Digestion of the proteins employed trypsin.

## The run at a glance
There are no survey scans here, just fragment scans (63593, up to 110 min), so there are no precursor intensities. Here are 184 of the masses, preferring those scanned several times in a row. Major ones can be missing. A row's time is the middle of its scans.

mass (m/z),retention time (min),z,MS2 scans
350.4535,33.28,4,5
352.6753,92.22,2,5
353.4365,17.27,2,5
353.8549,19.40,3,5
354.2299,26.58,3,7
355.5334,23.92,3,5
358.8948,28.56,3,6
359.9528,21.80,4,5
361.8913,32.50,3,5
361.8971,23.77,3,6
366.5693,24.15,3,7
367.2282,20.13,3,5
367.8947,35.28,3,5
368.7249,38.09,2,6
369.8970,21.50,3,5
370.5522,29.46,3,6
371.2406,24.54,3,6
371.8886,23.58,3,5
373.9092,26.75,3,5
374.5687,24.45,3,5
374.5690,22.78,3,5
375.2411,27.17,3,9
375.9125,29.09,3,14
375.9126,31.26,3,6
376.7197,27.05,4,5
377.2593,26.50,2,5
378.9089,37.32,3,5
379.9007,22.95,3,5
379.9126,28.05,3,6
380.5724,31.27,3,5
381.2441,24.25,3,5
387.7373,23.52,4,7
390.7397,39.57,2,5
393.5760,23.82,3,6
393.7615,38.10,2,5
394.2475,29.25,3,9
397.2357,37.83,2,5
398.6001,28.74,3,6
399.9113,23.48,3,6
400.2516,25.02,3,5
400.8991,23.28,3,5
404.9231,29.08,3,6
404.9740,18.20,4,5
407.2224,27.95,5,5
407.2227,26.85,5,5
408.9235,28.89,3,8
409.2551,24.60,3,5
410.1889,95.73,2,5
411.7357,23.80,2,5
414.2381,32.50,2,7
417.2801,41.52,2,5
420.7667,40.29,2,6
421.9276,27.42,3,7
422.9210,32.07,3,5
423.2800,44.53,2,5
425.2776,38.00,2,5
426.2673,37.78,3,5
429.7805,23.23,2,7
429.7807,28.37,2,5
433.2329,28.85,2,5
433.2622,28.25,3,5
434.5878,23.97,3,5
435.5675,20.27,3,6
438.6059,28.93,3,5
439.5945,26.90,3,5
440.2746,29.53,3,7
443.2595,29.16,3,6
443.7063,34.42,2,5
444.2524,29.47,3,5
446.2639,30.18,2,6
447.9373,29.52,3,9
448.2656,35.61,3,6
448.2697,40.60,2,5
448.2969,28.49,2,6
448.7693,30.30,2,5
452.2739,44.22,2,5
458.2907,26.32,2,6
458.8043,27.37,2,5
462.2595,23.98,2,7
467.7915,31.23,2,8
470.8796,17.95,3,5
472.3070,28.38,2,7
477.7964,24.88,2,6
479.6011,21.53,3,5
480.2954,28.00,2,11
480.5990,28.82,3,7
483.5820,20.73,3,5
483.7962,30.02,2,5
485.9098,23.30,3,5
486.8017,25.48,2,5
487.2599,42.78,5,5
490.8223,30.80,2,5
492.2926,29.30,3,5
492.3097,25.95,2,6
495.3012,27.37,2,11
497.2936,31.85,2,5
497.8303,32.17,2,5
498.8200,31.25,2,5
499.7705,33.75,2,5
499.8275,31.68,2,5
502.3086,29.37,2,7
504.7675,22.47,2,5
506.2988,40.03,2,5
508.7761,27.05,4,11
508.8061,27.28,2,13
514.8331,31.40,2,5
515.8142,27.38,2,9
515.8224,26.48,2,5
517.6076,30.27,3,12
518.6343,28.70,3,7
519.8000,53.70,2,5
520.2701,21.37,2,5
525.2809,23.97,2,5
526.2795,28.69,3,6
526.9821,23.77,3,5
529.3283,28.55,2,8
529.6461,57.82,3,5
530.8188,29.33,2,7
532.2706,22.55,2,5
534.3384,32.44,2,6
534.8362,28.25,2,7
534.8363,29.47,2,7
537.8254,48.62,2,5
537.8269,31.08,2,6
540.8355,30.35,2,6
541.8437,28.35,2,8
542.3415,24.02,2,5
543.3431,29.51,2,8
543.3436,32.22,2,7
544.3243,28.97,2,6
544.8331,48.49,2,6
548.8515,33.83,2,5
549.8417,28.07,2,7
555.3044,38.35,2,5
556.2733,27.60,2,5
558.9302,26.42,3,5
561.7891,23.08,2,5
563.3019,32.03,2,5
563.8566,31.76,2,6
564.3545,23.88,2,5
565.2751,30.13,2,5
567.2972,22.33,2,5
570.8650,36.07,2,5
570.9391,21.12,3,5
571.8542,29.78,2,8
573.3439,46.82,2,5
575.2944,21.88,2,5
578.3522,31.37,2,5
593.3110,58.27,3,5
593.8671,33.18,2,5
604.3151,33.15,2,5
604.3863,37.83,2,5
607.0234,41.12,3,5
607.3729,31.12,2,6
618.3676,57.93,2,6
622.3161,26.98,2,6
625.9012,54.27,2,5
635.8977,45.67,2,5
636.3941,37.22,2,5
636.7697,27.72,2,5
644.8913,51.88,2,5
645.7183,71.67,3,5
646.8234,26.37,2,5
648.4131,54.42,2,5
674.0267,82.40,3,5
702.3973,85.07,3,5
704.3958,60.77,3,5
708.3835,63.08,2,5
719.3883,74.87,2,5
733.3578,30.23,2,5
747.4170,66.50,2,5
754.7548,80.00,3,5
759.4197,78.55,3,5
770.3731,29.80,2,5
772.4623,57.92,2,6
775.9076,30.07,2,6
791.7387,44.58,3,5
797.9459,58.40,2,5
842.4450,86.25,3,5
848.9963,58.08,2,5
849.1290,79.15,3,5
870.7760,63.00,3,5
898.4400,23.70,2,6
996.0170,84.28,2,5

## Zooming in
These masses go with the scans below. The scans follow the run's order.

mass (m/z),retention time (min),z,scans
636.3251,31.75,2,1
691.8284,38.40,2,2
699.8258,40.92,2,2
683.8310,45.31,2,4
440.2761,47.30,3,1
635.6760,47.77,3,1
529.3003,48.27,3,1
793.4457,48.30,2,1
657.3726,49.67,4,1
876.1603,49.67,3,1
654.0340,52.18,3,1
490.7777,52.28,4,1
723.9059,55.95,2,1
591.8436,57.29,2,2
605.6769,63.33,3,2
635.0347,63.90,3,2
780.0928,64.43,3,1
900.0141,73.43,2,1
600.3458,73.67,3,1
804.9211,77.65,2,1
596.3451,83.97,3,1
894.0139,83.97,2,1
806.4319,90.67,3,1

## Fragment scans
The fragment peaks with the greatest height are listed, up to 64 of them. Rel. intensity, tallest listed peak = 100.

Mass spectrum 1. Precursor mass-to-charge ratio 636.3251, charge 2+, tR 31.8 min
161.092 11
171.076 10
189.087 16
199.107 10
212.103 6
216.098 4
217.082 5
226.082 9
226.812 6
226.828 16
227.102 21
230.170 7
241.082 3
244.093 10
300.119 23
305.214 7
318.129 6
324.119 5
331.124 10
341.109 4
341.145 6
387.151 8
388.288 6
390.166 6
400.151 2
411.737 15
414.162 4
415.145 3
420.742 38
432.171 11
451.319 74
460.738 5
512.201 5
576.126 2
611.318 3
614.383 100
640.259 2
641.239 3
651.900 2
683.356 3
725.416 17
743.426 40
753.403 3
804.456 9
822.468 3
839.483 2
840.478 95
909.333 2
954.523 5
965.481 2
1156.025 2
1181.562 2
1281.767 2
Fragment matches:
- y(1) +K[+304.2071], 451.319
- y(2) +Y, 614.383
- y(3) +E, 743.426
- y(4) +P, 840.478
- y(4)++, 420.742
- y(5) +N, 954.523
- b(2) +TS, 189.087
- b(3) +E, 318.129
- b(4) +N, 432.171
- y(3)-H2O, 725.416
- y(4)-H2O, 822.468
- y(4)-H2O++, 411.737
- b(2)-H2O, 171.076
- b(3)-H2O, 300.119
- b(4)-H2O, 414.162
- b(4)-NH3, 415.145
- b(5)-NH3, 512.201
- b(6)-H2O, 640.259
- b(6)-NH3, 641.239
- a(2), 161.092
- int PE-CO, 199.107
- int NP, 212.103
- int EN-CO, 216.098
- int SE, 217.082
- int EN-H2O, 226.082
- int PE, 227.102
- int EN, 244.093
- int SEN, 331.124
- int ENP, 341.145
- int PEY, 390.166
- intact tag, 305.214
Best candidate: TSENPEYK[+304.2071] - 99%

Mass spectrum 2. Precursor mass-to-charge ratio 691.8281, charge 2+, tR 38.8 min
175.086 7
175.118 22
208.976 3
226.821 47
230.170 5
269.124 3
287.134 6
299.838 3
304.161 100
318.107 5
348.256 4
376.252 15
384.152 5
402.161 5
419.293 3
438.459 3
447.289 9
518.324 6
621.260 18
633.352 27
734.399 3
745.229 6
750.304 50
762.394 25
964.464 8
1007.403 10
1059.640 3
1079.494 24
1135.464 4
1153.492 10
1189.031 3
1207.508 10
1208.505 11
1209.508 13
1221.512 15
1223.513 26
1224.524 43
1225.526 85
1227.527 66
Fragment matches:
- y(1) +R, 175.118
- y(2) +E, 304.161
- y(4) +W[+15.9949]D, 621.260
- y(5) +E, 750.304
- y(8) +AAD, 1007.403
- b(1) +[+304.2071]-A, 376.252
- b(2) +A, 447.289
- b(3) +A, 518.324
- b(4) +D, 633.352
- b(5) +E, 762.394
- b(6) +W[+15.9949], 964.464
- b(7) +D, 1079.494
- y(2)-NH3, 287.134
- y(3)-NH3, 402.161
- a(1), 348.256
- a(2), 419.293
- a(5), 734.399
- int W[+15.9949]D, 318.107
Best candidate: [+304.2071]-AAADEW[+15.9949]DER - 90%

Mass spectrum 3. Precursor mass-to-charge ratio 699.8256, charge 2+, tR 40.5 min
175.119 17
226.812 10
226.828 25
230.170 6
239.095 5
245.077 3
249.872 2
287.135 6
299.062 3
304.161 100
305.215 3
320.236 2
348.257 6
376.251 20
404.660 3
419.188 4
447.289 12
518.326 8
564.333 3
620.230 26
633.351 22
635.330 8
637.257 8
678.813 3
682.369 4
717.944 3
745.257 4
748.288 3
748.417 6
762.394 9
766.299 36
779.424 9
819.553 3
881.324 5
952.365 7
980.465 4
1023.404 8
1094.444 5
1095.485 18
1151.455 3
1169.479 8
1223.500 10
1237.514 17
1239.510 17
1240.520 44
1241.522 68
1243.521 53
Against scan 2, the neutral mass is about 16.00 Da heavier. Shared peaks include that scan's b(1), b(2), b(3), b(4), b(5), y(1) and y(2). Moved by the same mass: that scan's b(6) to 980.465, b(7) to 1095.485, y(4) to 637.257, y(5) to 766.299, y(8) to 1023.404.
Fragment matches:
- y(1) +R, 175.119
- y(2) +E, 304.161
- y(3) +D, 419.188
- y(4) +W[+31.9898], 637.257
- y(5) +E, 766.299
- y(6) +D, 881.324
- y(7) +A, 952.365
- y(8) +A, 1023.404
- b(1) +[+304.2071]-A, 376.251
- b(2) +A, 447.289
- b(3) +A, 518.326
- b(4) +D, 633.351
- b(5) +E, 762.394
- b(6) +W[+31.9898], 980.465
- b(7) +D, 1095.485
- y(2)-NH3, 287.135
- y(4)-NH3, 620.230
- y(5)-H2O, 748.288
- a(1), 348.257
- int DE, 245.077
- intact tag, 305.215
Best candidate: [+304.2071]-AAADEW[+31.9898]DER - 90%

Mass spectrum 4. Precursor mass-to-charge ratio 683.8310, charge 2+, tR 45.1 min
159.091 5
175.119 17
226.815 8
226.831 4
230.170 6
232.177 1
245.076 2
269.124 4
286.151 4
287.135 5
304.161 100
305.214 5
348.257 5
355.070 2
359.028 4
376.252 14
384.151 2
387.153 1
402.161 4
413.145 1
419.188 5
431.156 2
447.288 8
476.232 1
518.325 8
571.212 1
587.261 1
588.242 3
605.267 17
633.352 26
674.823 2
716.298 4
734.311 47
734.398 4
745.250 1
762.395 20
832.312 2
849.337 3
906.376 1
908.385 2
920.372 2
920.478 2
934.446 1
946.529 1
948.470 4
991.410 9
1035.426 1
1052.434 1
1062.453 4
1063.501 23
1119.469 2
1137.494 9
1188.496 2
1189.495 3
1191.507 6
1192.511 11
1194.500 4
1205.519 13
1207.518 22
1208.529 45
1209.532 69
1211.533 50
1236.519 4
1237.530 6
Relative to scan 2, the neutral mass is about 15.99 Da lighter. Shared peaks include that scan's b(1), b(2), b(3), b(4), b(5), y(1) and y(2). Shifted by that mass: that scan's b(6) to 948.470, b(7) to 1063.501, y(4) to 605.267, y(5) to 734.311, y(8) to 991.410.
Fragment matches:
- y(1) +R, 175.119
- y(2) +E, 304.161
- y(3) +D, 419.188
- y(4) +W, 605.267
- y(5) +E, 734.311
- y(6) +D, 849.337
- y(7) +A, 920.372
- y(8) +A, 991.410
- b(1) +[+304.2071]-A, 376.252
- b(2) +A, 447.288
- b(3) +A, 518.325
- b(4) +D, 633.352
- b(5) +E, 762.395
- b(6) +W, 948.470
- b(7) +D, 1063.501
- y(2)-H2O, 286.151
- y(2)-NH3, 287.135
- y(3)-NH3, 402.161
- y(4)-H2O, 587.261
- y(4)-NH3, 588.242
- y(5)-H2O, 716.298
- y(6)-NH3, 832.312
- a(1), 348.257
- a(5), 734.398
- a(6), 920.478
- prec-H2O++, 674.823
- int DE, 245.076
- int AADE, 387.153
- int DEW-H2O, 413.145
- int DEW, 431.156
- immonium W, 159.091
- intact tag, 305.214
Best candidate: [+304.2071]-AAADEWDER - 99%

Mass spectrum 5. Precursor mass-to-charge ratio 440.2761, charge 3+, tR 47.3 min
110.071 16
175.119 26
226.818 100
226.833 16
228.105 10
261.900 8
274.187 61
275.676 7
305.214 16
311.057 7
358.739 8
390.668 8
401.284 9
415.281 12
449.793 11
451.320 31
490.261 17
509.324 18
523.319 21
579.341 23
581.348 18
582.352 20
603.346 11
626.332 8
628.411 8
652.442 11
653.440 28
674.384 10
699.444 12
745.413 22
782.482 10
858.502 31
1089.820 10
Fragment matches:
- y(1) +R, 175.119
- y(2) +V, 274.187
- y(4) +SE, 490.261
- y(5) +I, 603.346
- y(6) +A, 674.384
- y(7) +A, 745.413
- y(8) +I, 858.502
- b(4)++, 358.739
- b(5)++ +I, 415.281
- b(7)++ +SE, 523.319
- b(3)-NH3, 628.411
- b(4)-NH3, 699.444
- b(6)-H2O++, 449.793
- intact tag, 305.214
Best candidate: [+304.2071]-RIAAISEVR - 99%

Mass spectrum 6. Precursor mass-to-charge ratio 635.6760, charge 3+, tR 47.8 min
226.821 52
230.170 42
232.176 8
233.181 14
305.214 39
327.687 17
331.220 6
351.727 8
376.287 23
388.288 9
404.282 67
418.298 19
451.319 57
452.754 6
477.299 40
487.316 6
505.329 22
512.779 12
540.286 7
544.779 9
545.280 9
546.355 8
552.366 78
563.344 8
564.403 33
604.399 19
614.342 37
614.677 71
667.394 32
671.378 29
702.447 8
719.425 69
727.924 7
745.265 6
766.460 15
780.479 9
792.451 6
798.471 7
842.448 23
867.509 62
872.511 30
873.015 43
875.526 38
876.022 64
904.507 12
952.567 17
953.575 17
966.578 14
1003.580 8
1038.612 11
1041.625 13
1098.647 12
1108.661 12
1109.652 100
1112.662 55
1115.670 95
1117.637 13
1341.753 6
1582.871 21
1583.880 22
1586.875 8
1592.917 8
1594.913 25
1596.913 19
Fragment matches:
- y(2) +RR, 331.220
- y(5)++ +PPE, 327.687
- y(9)++, 544.779
- b(1) +[+304.2071]-L, 418.298
- b(2) +Q, 546.355
- b(4) +GV, 702.447
- b(6) +DS, 904.507
- b(7) +V, 1003.580
- y(4)-NH3, 540.286
- y(9)-CH4SO++, 512.779
- prec-CH4SO+++, 614.342
- intact tag, 305.214
- y(9)++ 13C, 545.280
- prec-CH4SO+++ 13C, 614.677
Best candidate: [+304.2071]-LQGVDSVM[+15.9949]TPPERR - 90%

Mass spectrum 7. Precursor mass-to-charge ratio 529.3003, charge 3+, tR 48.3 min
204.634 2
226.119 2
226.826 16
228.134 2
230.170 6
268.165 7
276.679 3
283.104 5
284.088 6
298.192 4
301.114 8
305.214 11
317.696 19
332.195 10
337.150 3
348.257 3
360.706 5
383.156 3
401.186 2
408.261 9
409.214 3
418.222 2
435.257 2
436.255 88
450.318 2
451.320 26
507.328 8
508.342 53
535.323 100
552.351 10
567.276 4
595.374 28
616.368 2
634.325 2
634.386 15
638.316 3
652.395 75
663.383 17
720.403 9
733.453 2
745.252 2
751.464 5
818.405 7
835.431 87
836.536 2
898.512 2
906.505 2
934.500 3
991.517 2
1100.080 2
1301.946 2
Fragment matches:
- y(1) +K[+304.2071], 451.320
- y(2) +G, 508.342
- y(3) +S, 595.374
- y(3)++, 298.192
- y(4) +G, 652.395
- y(5) +V, 751.464
- b(1) +[+304.2071]-M, 436.255
- b(2) +V, 535.323
- b(3) +Q, 663.383
- b(4) +G, 720.403
- b(5) +D, 835.431
- b(6) +V, 934.500
- b(7) +G, 991.517
- y(4)-H2O, 634.386
- y(4)-H2O++, 317.696
- y(5)-H2O, 733.453
- b(5)-NH3, 818.405
- a(1), 408.261
- a(2), 507.328
- a(6), 906.505
- int VQ, 228.134
- int QGD, 301.114
- intact tag, 305.214
Best candidate: [+304.2071]-MVQGDVGSGK[+304.2071] - 99%

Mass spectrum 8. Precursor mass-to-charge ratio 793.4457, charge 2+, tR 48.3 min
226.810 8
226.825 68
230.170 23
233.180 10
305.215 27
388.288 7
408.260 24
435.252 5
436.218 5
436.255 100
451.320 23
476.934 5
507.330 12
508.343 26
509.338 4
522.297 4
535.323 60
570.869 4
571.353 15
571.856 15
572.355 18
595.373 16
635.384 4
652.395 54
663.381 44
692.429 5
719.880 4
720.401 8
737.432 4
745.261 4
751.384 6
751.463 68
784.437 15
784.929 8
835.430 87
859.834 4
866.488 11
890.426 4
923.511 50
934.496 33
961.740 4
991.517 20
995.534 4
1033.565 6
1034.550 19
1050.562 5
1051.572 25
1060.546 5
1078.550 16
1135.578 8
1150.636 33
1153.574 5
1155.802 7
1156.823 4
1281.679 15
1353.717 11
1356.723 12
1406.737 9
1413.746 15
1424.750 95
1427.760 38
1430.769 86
The same neutral mass as scan 7, at another charge and at about the same time. Shared peaks include scan 7's b(5), b(6), b(7), y(1), y(2), y(3), y(4) and y(5).
Fragment matches:
- y(1) +K[+304.2071], 451.320
- y(2) +G, 508.343
- y(3) +S, 595.373
- y(4) +G, 652.395
- y(5) +V, 751.463
- y(6) +D, 866.488
- y(7) +G, 923.511
- y(8) +Q, 1051.572
- y(9) +V, 1150.636
- b(1) +[+304.2071]-M, 436.255
- b(2) +V, 535.323
- b(3) +Q, 663.381
- b(4) +G, 720.401
- b(5) +D, 835.430
- b(6) +V, 934.496
- b(7) +G, 991.517
- b(8) +S, 1078.550
- b(9) +G, 1135.578
- y(8)-H2O, 1033.565
- y(8)-NH3, 1034.550
- b(8)-H2O, 1060.546
- a(1), 408.260
- a(2), 507.330
- a(3), 635.384
- a(8), 1050.562
- prec-H2O++, 784.437
- prec-NH3++, 784.929
- intact tag, 305.215
Best candidate: [+304.2071]-MVQGDVGSGK[+304.2071] - 99%

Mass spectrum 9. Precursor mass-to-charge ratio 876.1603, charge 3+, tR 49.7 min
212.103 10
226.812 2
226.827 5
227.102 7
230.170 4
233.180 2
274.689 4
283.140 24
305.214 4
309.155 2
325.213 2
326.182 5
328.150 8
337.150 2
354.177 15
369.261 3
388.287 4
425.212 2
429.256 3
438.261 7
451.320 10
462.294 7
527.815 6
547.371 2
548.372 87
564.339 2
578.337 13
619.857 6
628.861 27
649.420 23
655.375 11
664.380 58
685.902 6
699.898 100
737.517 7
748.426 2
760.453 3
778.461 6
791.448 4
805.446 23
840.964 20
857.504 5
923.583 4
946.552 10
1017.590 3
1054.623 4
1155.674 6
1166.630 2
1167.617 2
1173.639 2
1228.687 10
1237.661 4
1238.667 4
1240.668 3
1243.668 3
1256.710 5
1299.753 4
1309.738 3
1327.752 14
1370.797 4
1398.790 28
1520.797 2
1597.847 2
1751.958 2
Fragment matches:
- y(1) +K[+304.2071], 451.320
- y(2) +P, 548.372
- y(2)++, 274.689
- y(3) +T, 649.420
- y(3)++, 325.213
- y(4) +E, 778.461
- y(5)++ +P, 438.261
- y(6) +A, 946.552
- y(7) +A, 1017.590
- y(9) +PN, 1228.687
- b(1) +[+304.2071]-K[+304.2071], 737.517
- b(1)++, 369.261
- b(3) +GE, 923.583
- b(3)++, 462.294
- b(4) +M, 1054.623
- b(4)++, 527.815
- b(5) +T, 1155.674
- b(5)++, 578.337
- b(6) +T, 1256.710
- b(6)++, 628.861
- b(7) +A, 1327.752
- b(7)++, 664.380
- b(8) +A, 1398.790
- b(8)++, 699.898
- b(9)++ +P, 748.426
- b(10)++ +N, 805.446
- b(11)++ +A, 840.964
- b(12) +A, 1751.958
- y(4)-H2O, 760.453
- y(5)-H2O, 857.504
- y(5)-H2O++, 429.256
- b(6)-H2O++, 619.857
- b(7)-H2O, 1309.738
- b(7)-H2O++, 655.375
- a(7), 1299.753
- a(8), 1370.797
- int PN, 212.103
- int PE, 227.102
- int APN, 283.140
- int PET, 328.150
- int AAPN, 354.177
- intact tag, 305.214
Best candidate: [+304.2071]-K[+304.2071]GEMTTAAPNAAPETPK[+304.2071] - 99%

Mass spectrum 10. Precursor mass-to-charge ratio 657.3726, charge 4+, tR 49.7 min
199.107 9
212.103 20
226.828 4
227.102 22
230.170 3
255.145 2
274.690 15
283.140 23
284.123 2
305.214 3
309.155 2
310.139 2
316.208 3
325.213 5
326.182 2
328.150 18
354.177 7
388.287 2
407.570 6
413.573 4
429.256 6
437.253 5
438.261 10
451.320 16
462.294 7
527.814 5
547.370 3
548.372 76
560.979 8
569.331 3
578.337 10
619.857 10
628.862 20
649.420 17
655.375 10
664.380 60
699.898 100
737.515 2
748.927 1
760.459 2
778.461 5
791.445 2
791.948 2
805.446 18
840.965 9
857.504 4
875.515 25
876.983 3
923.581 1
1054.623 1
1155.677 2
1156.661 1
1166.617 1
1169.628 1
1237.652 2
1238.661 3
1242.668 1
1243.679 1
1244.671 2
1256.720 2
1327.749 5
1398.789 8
The same neutral mass as scan 9, at another charge and at about the same time. The peaks in common include scan 9's b(11)++, y(1), y(2), y(2)++, y(3), y(3)++, y(4) and y(5)++.
Fragment matches:
- y(1) +K[+304.2071], 451.320
- y(2) +P, 548.372
- y(2)++, 274.690
- y(3) +T, 649.420
- y(3)++, 325.213
- y(4) +E, 778.461
- y(5) +P, 875.515
- y(5)++, 438.261
- b(1) +[+304.2071]-K[+304.2071], 737.515
- b(3) +GE, 923.581
- b(3)++, 462.294
- b(4) +M, 1054.623
- b(4)++, 527.814
- b(5) +T, 1155.677
- b(5)++, 578.337
- b(6) +T, 1256.720
- b(6)++, 628.862
- b(7) +A, 1327.749
- b(7)++, 664.380
- b(8) +A, 1398.789
- b(8)++, 699.898
- b(10)++ +PN, 805.446
- b(11)++ +A, 840.965
- y(3)-H2O++, 316.208
- y(4)-H2O, 760.459
- y(5)-H2O, 857.504
- y(5)-H2O++, 429.256
- b(5)-H2O++, 569.331
- b(6)-H2O++, 619.857
- b(7)-H2O++, 655.375
- int TP, 199.107
- int PN, 212.103
- int PE, 227.102
- int APN, 283.140
- int PET-H2O, 310.139
- int PET, 328.150
- int AAPN, 354.177
- intact tag, 305.214
Best candidate: [+304.2071]-K[+304.2071]GEMTTAAPNAAPETPK[+304.2071] - 99%

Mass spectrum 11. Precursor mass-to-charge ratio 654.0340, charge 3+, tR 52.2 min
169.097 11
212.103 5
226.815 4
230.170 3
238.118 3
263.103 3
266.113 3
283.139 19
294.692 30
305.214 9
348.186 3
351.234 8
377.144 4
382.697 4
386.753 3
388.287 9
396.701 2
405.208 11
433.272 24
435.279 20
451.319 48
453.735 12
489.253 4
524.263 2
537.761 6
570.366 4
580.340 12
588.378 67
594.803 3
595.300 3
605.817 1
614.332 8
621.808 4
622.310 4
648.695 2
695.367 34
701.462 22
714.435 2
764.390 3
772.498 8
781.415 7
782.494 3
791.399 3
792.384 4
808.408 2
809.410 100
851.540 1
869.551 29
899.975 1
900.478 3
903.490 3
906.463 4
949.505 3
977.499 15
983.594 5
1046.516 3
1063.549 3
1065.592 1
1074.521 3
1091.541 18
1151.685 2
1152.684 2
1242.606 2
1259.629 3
Fragment matches:
- y(1) +K[+304.2071], 451.319
- y(2) +H, 588.378
- y(2)++, 294.692
- y(3) +I, 701.462
- y(3)++, 351.234
- y(4) +A, 772.498
- y(4)++, 386.753
- y(5) +P, 869.551
- y(5)++, 435.279
- y(6) +N, 983.594
- y(8) +PA, 1151.685
- b(1) +[+304.2071]-Q, 433.272
- b(2) +F, 580.340
- b(3) +D, 695.367
- b(4) +N, 809.410
- b(5) +P, 906.463
- b(6) +A, 977.499
- b(7) +N, 1091.541
- b(9) +PA, 1259.629
- y(2)-H2O, 570.366
- b(4)-H2O, 791.399
- b(4)-NH3, 792.384
- b(7)-NH3, 1074.521
- b(9)-NH3, 1242.606
- a(4), 781.415
- a(6), 949.505
- a(7), 1063.549
- int PA, 169.097
- int NP, 212.103
- int FD, 263.103
- int NPA, 283.139
- int FDN, 377.144
- intact tag, 305.214
- y(8) 13C, 1152.684
Best candidate: [+304.2071]-QFDNPANPAIHK[+304.2071] - 99%

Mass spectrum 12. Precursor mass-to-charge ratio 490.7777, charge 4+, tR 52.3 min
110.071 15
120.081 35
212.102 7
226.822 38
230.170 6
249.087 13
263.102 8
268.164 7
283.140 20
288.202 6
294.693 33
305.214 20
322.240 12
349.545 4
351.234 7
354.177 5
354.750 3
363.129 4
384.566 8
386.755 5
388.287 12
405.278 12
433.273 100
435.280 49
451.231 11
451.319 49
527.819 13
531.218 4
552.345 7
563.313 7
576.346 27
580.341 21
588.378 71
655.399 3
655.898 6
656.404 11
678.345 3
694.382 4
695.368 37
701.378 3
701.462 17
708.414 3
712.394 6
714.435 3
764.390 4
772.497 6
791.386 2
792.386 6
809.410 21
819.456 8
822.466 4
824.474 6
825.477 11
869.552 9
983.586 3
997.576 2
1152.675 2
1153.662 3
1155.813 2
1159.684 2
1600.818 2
Same neutral mass as scan 11, in a different charge state and at about the same time. Shared peaks include scan 11's y(2)++, y(3), y(3)++, y(4), y(4)++, y(5), y(5)++ and y(6).
Fragment matches:
- y(1) +K[+304.2071], 451.319
- y(2) +H, 588.378
- y(2)++, 294.693
- y(3) +I, 701.462
- y(3)++, 351.234
- y(4) +A, 772.497
- y(4)++, 386.755
- y(5) +P, 869.552
- y(5)++, 435.280
- y(6) +N, 983.586
- y(7)++ +A, 527.819
- y(8)++ +P, 576.346
- y(8)+++, 384.566
- b(1) +[+304.2071]-Q, 433.273
- b(2) +F, 580.341
- b(3) +D, 695.368
- b(4) +N, 809.410
- b(2)-NH3, 563.313
- b(3)-NH3, 678.345
- b(4)-NH3, 792.386
- a(1), 405.278
- a(2), 552.345
- int NP, 212.102
- int FD, 263.102
- int NPA, 283.140
- int ANPA, 354.177
- int PANPA, 451.231
- immonium H, 110.071
- immonium F, 120.081
- intact tag, 305.214
Best candidate: [+304.2071]-QFDNPANPAIHK[+304.2071] - 99%

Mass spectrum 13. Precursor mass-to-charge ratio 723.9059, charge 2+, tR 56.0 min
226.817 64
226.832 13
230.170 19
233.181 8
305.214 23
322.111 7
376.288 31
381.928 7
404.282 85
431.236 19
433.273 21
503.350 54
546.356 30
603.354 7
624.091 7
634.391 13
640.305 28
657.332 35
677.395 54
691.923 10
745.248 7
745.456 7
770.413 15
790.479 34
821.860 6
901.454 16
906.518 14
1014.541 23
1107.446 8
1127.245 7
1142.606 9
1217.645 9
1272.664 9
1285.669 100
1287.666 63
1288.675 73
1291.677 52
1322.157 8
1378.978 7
Fragment matches:
- y(3) +QQR, 431.236
- y(5) +PE, 657.332
- y(6) +I, 770.413
- y(7) +M, 901.454
- y(8) +L, 1014.541
- b(1) +[+304.2071]-Q, 433.273
- b(2) +L, 546.356
- b(3) +M, 677.395
- b(4) +I, 790.479
- y(5)-NH3, 640.305
- intact tag, 305.214
Best candidate: [+304.2071]-QLMIPEQQR - 99%

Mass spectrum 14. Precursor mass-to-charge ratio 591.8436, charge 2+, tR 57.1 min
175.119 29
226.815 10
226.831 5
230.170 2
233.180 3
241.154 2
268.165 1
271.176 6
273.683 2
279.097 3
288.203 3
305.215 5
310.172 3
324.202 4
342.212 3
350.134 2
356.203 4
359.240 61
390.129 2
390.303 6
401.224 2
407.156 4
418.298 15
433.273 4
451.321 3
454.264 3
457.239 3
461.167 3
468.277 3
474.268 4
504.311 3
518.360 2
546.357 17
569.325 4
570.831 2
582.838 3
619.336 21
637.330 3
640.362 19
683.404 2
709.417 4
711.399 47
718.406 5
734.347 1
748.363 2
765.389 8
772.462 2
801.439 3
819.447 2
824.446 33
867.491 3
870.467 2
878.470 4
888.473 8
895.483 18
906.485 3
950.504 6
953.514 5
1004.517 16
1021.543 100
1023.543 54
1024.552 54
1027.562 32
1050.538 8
Fragment matches:
- y(1) +R, 175.119
- y(2) +L, 288.203
- y(3) +A, 359.240
- y(4) +D, 474.268
- y(5) +Y, 637.330
- y(6) +Q, 765.389
- b(1) +[+304.2071]-L, 418.298
- b(2) +Q, 546.357
- b(3) +Y, 709.417
- b(4) +D, 824.446
- b(5) +A, 895.483
- y(2)-NH3, 271.176
- y(3)-NH3, 342.212
- y(4)-NH3, 457.239
- y(6)-NH3, 748.363
- a(1), 390.303
- a(2), 518.360
- a(5), 867.491
- prec-H2O++, 582.838
- int YDA, 350.134
- int QYD, 407.156
- intact tag, 305.215
Best candidate: [+304.2071]-LQYDALR - 99%

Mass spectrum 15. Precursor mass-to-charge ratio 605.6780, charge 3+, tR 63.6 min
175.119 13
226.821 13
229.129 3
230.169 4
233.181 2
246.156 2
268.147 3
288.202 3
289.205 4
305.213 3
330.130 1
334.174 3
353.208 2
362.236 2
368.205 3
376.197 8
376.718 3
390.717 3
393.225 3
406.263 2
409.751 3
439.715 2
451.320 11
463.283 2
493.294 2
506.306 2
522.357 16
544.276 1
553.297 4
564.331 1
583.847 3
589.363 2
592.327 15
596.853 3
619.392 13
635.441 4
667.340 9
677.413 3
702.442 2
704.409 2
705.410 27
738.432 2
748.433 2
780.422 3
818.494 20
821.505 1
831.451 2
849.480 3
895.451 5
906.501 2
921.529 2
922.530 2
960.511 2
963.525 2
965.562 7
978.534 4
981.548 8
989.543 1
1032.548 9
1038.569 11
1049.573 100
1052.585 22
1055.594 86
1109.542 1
Fragment matches:
- y(1) +K[+304.2071], 451.320
- y(2) +A, 522.357
- y(3) +I, 635.441
- y(5) +DA, 821.505
- b(1) +[+304.2071]-T, 406.263
- b(2) +M[+15.9949], 553.297
- b(3) +N, 667.340
- b(4) +I, 780.422
- b(5) +D, 895.451
- b(7) +VD, 1109.542
- b(5)-CH4SO, 831.451
- intact tag, 305.213
Best candidate: [+304.2071]-TM[+15.9949]NIDVDAIAK[+304.2071] - 90%
Apparently also in the isolation window: [+304.2071]-GTEIIFAR [z=2] - y(1) 175.119, y(2) 246.156, y(3) 393.225, b(2) 463.283, y(4) 506.306, b(3) 592.327, y(5) 619.392, b(4) 705.410, y(6) 748.433, b(5) 818.494, y(7) 849.480, b(6) 965.562

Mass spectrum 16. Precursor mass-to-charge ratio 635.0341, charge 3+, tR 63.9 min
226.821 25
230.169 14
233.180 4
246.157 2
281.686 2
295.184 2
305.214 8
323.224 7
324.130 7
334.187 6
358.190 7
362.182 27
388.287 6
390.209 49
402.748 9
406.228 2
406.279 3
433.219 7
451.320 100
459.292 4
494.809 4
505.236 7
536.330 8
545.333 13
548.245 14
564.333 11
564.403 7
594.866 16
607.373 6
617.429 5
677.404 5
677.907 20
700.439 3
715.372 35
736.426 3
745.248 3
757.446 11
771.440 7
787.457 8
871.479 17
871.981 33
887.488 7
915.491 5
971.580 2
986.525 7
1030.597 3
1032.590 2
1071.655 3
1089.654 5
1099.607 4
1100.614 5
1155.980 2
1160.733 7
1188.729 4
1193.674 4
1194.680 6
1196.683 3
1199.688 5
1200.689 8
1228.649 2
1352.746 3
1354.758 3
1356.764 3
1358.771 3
Fragment matches:
- y(2) +AR, 246.157
- y(4) +SG, 390.209
- y(5) +D, 505.236
- y(7) +PL, 715.372
- y(7)++, 358.190
- y(9) +TV, 915.491
- y(10) +A, 986.525
- y(11) +I, 1099.607
- y(12) +E, 1228.649
- b(2)++ +[+304.2071]-TR, 281.686
- b(4)++ +LE, 402.748
- b(5)++ +I, 459.292
- b(6)++ +A, 494.809
- b(7) +T, 1089.654
- b(7)++, 545.333
- b(8) +V, 1188.729
- b(8)++, 594.866
- b(11)++ +PLD, 757.446
- b(4)-NH3, 787.457
- b(6)-NH3, 971.580
- b(7)-H2O, 1071.655
- b(7)-H2O++, 536.330
- a(8), 1160.733
- intact tag, 305.214
- y(11) 13C, 1100.614
Best candidate: [+304.2071]-TRLEIATVPLDSGAR - 99%

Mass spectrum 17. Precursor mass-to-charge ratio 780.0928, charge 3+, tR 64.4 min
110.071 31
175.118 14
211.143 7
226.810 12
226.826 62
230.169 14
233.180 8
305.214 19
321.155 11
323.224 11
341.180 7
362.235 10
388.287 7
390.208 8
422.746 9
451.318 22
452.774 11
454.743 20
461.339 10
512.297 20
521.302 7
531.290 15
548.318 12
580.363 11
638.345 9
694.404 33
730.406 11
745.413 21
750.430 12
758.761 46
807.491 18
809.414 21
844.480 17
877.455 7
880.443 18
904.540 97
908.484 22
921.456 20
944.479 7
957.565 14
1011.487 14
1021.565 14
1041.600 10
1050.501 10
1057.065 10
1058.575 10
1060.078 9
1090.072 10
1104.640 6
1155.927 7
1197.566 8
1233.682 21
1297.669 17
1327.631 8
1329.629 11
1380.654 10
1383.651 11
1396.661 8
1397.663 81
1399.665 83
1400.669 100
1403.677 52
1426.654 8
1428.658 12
Fragment matches:
- y(1) +K[+304.2071], 451.318
- y(2) +E, 580.363
- y(3) +N, 694.404
- y(4) +L, 807.491
- y(5) +P, 904.540
- y(5)++, 452.774
- y(6) +H, 1041.600
- y(6)++, 521.302
- b(4), 809.414
- b(5) +V, 908.484
- b(6) +L, 1021.565
- b(8) +FE, 1297.669
- b(13)++, 944.479
- y(6)-H2O++, 512.297
- b(4)-CH4SO, 745.413
- b(5)-CH4SO, 844.480
- b(6)-CH4SO, 957.565
- b(7)-CH4SO, 1104.640
- b(8)-CH4SO, 1233.682
- prec-CH4SO+++, 758.761
- immonium H, 110.071
- intact tag, 305.214
Best candidate: [+304.2071]-M[+15.9949]QTQVLFEHPLNEK[+304.2071] - 99%
Apparently also in the isolation window: [+304.2071]-GFEGGQMPLYR [z=2] - y(1) 175.118, y(4) 548.318, b(3) 638.345, b(6) 880.443, y(8) 921.456, b(7) 1011.487, y(9) 1050.501, y(10) 1197.566

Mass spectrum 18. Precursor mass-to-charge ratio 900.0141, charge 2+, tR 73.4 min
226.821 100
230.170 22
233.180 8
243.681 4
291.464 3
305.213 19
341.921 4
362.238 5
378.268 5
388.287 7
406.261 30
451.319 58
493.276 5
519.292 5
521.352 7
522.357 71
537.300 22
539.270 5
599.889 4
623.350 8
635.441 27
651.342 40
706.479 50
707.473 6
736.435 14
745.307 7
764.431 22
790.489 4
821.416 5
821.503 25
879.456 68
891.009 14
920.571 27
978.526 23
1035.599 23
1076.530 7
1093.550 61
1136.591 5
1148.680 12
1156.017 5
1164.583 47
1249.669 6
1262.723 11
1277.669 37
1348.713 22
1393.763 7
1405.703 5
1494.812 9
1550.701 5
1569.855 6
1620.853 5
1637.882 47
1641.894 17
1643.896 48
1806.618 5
Against scan 15, the neutral mass is about 16.00 Da lighter. Shared peaks include that scan's b(1), y(1), y(2), y(3) and y(5). Shifted by that mass: scan 15's b(2) to 537.300, b(3) to 651.342, b(4) to 764.431, b(5) to 879.456, b(7) to 1093.550.
Fragment matches:
- y(1) +K[+304.2071], 451.319
- y(2) +A, 522.357
- y(3) +I, 635.441
- y(4) +A, 706.479
- y(5) +D, 821.503
- y(6) +V, 920.571
- y(7) +D, 1035.599
- y(8) +I, 1148.680
- y(9) +N, 1262.723
- y(10) +M, 1393.763
- b(1) +[+304.2071]-T, 406.261
- b(2) +M, 537.300
- b(3) +N, 651.342
- b(4) +I, 764.431
- b(5) +D, 879.456
- b(6) +V, 978.526
- b(7) +D, 1093.550
- b(8) +A, 1164.583
- b(9) +I, 1277.669
- b(10) +A, 1348.713
- b(2)-H2O, 519.292
- b(7)-NH3, 1076.530
- a(1), 378.268
- a(3), 623.350
- a(4), 736.435
- a(8), 1136.591
- a(9), 1249.669
- prec-H2O++, 891.009
- intact tag, 305.213
Best candidate: [+304.2071]-TMNIDVDAIAK[+304.2071] - 99%

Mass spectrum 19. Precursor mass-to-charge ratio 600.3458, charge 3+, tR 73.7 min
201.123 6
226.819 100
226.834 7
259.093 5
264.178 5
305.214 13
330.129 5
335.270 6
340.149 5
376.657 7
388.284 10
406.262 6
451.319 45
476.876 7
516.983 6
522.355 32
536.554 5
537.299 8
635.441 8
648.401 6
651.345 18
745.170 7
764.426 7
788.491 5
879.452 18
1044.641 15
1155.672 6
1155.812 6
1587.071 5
Same neutral mass as scan 18, in a different charge state and at about the same time. Shared peaks include scan 18's b(1), b(2), b(3), b(4), b(5), y(1), y(2) and y(3).
Fragment matches:
- y(1) +K[+304.2071], 451.319
- y(2) +A, 522.355
- y(3) +I, 635.441
- b(1) +[+304.2071]-T, 406.262
- b(2) +M, 537.299
- b(3) +N, 651.345
- b(4) +I, 764.426
- b(5) +D, 879.452
- int DVD, 330.129
- intact tag, 305.214
Best candidate: [+304.2071]-TMNIDVDAIAK[+304.2071] - 99%

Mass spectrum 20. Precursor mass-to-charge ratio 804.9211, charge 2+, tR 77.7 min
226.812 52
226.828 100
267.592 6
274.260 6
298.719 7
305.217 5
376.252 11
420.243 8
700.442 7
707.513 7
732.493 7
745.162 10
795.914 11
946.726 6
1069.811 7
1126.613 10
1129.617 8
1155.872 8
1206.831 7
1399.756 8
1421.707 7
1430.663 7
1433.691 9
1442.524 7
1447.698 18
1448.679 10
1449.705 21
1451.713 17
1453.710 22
Fragment matches: none made
Best candidate: unidentified

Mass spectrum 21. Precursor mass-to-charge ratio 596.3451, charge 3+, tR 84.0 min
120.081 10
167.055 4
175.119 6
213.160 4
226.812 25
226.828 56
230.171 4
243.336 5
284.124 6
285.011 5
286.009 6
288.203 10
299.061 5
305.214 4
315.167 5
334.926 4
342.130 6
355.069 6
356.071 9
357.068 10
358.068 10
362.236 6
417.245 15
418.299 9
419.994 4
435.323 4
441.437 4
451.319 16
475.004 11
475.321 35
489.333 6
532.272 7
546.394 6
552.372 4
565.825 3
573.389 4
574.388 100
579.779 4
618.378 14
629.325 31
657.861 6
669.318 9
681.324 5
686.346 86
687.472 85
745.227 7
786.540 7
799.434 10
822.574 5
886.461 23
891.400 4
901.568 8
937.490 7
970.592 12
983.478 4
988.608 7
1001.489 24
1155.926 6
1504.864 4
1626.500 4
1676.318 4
Fragment matches:
- y(1) +R, 175.119
- y(2) +L, 288.203
- y(3) +E, 417.245
- y(4) +D, 532.272
- y(5) +P, 629.325
- y(5)++, 315.167
- y(6) +G, 686.346
- y(7) +I, 799.434
- y(8) +S, 886.461
- y(9) +D, 1001.489
- b(1) +[+304.2071]-G, 362.236
- b(2) +L, 475.321
- b(3) +V, 574.388
- b(4) +L, 687.472
- b(5) +V, 786.540
- b(6) +D, 901.568
- b(7) +S, 988.608
- y(6)-NH3, 669.318
- y(9)-H2O, 983.478
- b(7)-H2O, 970.592
- a(3), 546.394
- int LV, 213.160
- int PDE, 342.130
- intact tag, 305.214
Best candidate: [+304.2071]-GLVLVDSIGPDELR - 99%

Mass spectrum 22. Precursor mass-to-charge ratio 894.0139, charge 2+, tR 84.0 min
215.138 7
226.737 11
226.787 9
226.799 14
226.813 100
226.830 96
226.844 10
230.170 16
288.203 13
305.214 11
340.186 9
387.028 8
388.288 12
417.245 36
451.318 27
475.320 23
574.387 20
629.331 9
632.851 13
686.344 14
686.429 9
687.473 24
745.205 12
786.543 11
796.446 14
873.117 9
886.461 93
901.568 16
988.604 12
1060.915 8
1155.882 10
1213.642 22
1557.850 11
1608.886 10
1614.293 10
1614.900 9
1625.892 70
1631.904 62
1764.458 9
Same neutral mass as scan 21, at another charge and at about the same time. Shared peaks include that scan's b(5), b(6), b(7), y(2), y(3), y(5), y(6) and y(8).
Fragment matches:
- y(2) +LR, 288.203
- y(3) +E, 417.245
- y(5) +PD, 629.331
- y(6) +G, 686.344
- y(8) +SI, 886.461
- y(11) +LVD, 1213.642
- b(2) +[+304.2071]-GL, 475.320
- b(3) +V, 574.387
- b(4) +L, 687.473
- b(5) +V, 786.543
- b(6) +D, 901.568
- b(7) +S, 988.604
- intact tag, 305.214
Best candidate: [+304.2071]-GLVLVDSIGPDELR - 99%

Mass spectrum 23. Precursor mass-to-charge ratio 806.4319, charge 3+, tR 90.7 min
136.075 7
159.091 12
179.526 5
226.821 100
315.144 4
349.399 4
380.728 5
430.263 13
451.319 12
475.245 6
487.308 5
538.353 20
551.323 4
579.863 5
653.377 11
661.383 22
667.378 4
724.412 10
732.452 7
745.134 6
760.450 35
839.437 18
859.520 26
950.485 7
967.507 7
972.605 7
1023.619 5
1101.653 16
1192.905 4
Fragment matches:
- y(1) +K[+304.2071], 451.319
- y(2) +S, 538.353
- y(3) +D, 653.377
- y(4) +A, 724.412
- y(5) +D, 839.437
- y(6) +Q, 967.507
- b(3) +[+304.2071]-IEN, 661.383
- b(4) +V, 760.450
- b(5) +V, 859.520
- b(6) +L, 972.605
- b(7) +E, 1101.653
- y(6)-NH3, 950.485
- y(6)-H2O++, 475.245
- a(4), 732.452
- int WQ, 315.144
- immonium Y, 136.075
- immonium W, 159.091
Best candidate: [+304.2071]-IENVVLEYWQDADSK[+304.2071] - 99%

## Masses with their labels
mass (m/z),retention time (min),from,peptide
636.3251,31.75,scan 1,TSENPEYK[+304.2071]
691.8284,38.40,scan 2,[+304.2071]-AAADEW[+15.9949]DER
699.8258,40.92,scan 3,[+304.2071]-AAADEW[+31.9898]DER
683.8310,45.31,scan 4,[+304.2071]-AAADEWDER
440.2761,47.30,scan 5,[+304.2071]-RIAAISEVR
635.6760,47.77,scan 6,[+304.2071]-LQGVDSVM[+15.9949]TPPERR
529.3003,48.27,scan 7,[+304.2071]-MVQGDVGSGK[+304.2071]
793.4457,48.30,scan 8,[+304.2071]-MVQGDVGSGK[+304.2071]
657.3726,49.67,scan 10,[+304.2071]-K[+304.2071]GEMTTAAPNAAPETPK[+304.2071]
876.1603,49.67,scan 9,[+304.2071]-K[+304.2071]GEMTTAAPNAAPETPK[+304.2071]
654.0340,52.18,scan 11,[+304.2071]-QFDNPANPAIHK[+304.2071]
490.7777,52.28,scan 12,[+304.2071]-QFDNPANPAIHK[+304.2071]
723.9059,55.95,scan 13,[+304.2071]-QLMIPEQQR
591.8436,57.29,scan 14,[+304.2071]-LQYDALR
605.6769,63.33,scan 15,[+304.2071]-TM[+15.9949]NIDVDAIAK[+304.2071]
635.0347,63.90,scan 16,[+304.2071]-TRLEIATVPLDSGAR
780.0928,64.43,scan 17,[+304.2071]-M[+15.9949]QTQVLFEHPLNEK[+304.2071]
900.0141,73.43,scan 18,[+304.2071]-TMNIDVDAIAK[+304.2071]
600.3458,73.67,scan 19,[+304.2071]-TMNIDVDAIAK[+304.2071]
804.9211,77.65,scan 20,unknown
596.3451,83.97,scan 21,[+304.2071]-GLVLVDSIGPDELR
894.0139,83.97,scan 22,[+304.2071]-GLVLVDSIGPDELR
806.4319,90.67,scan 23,[+304.2071]-IENVVLEYWQDADSK[+304.2071]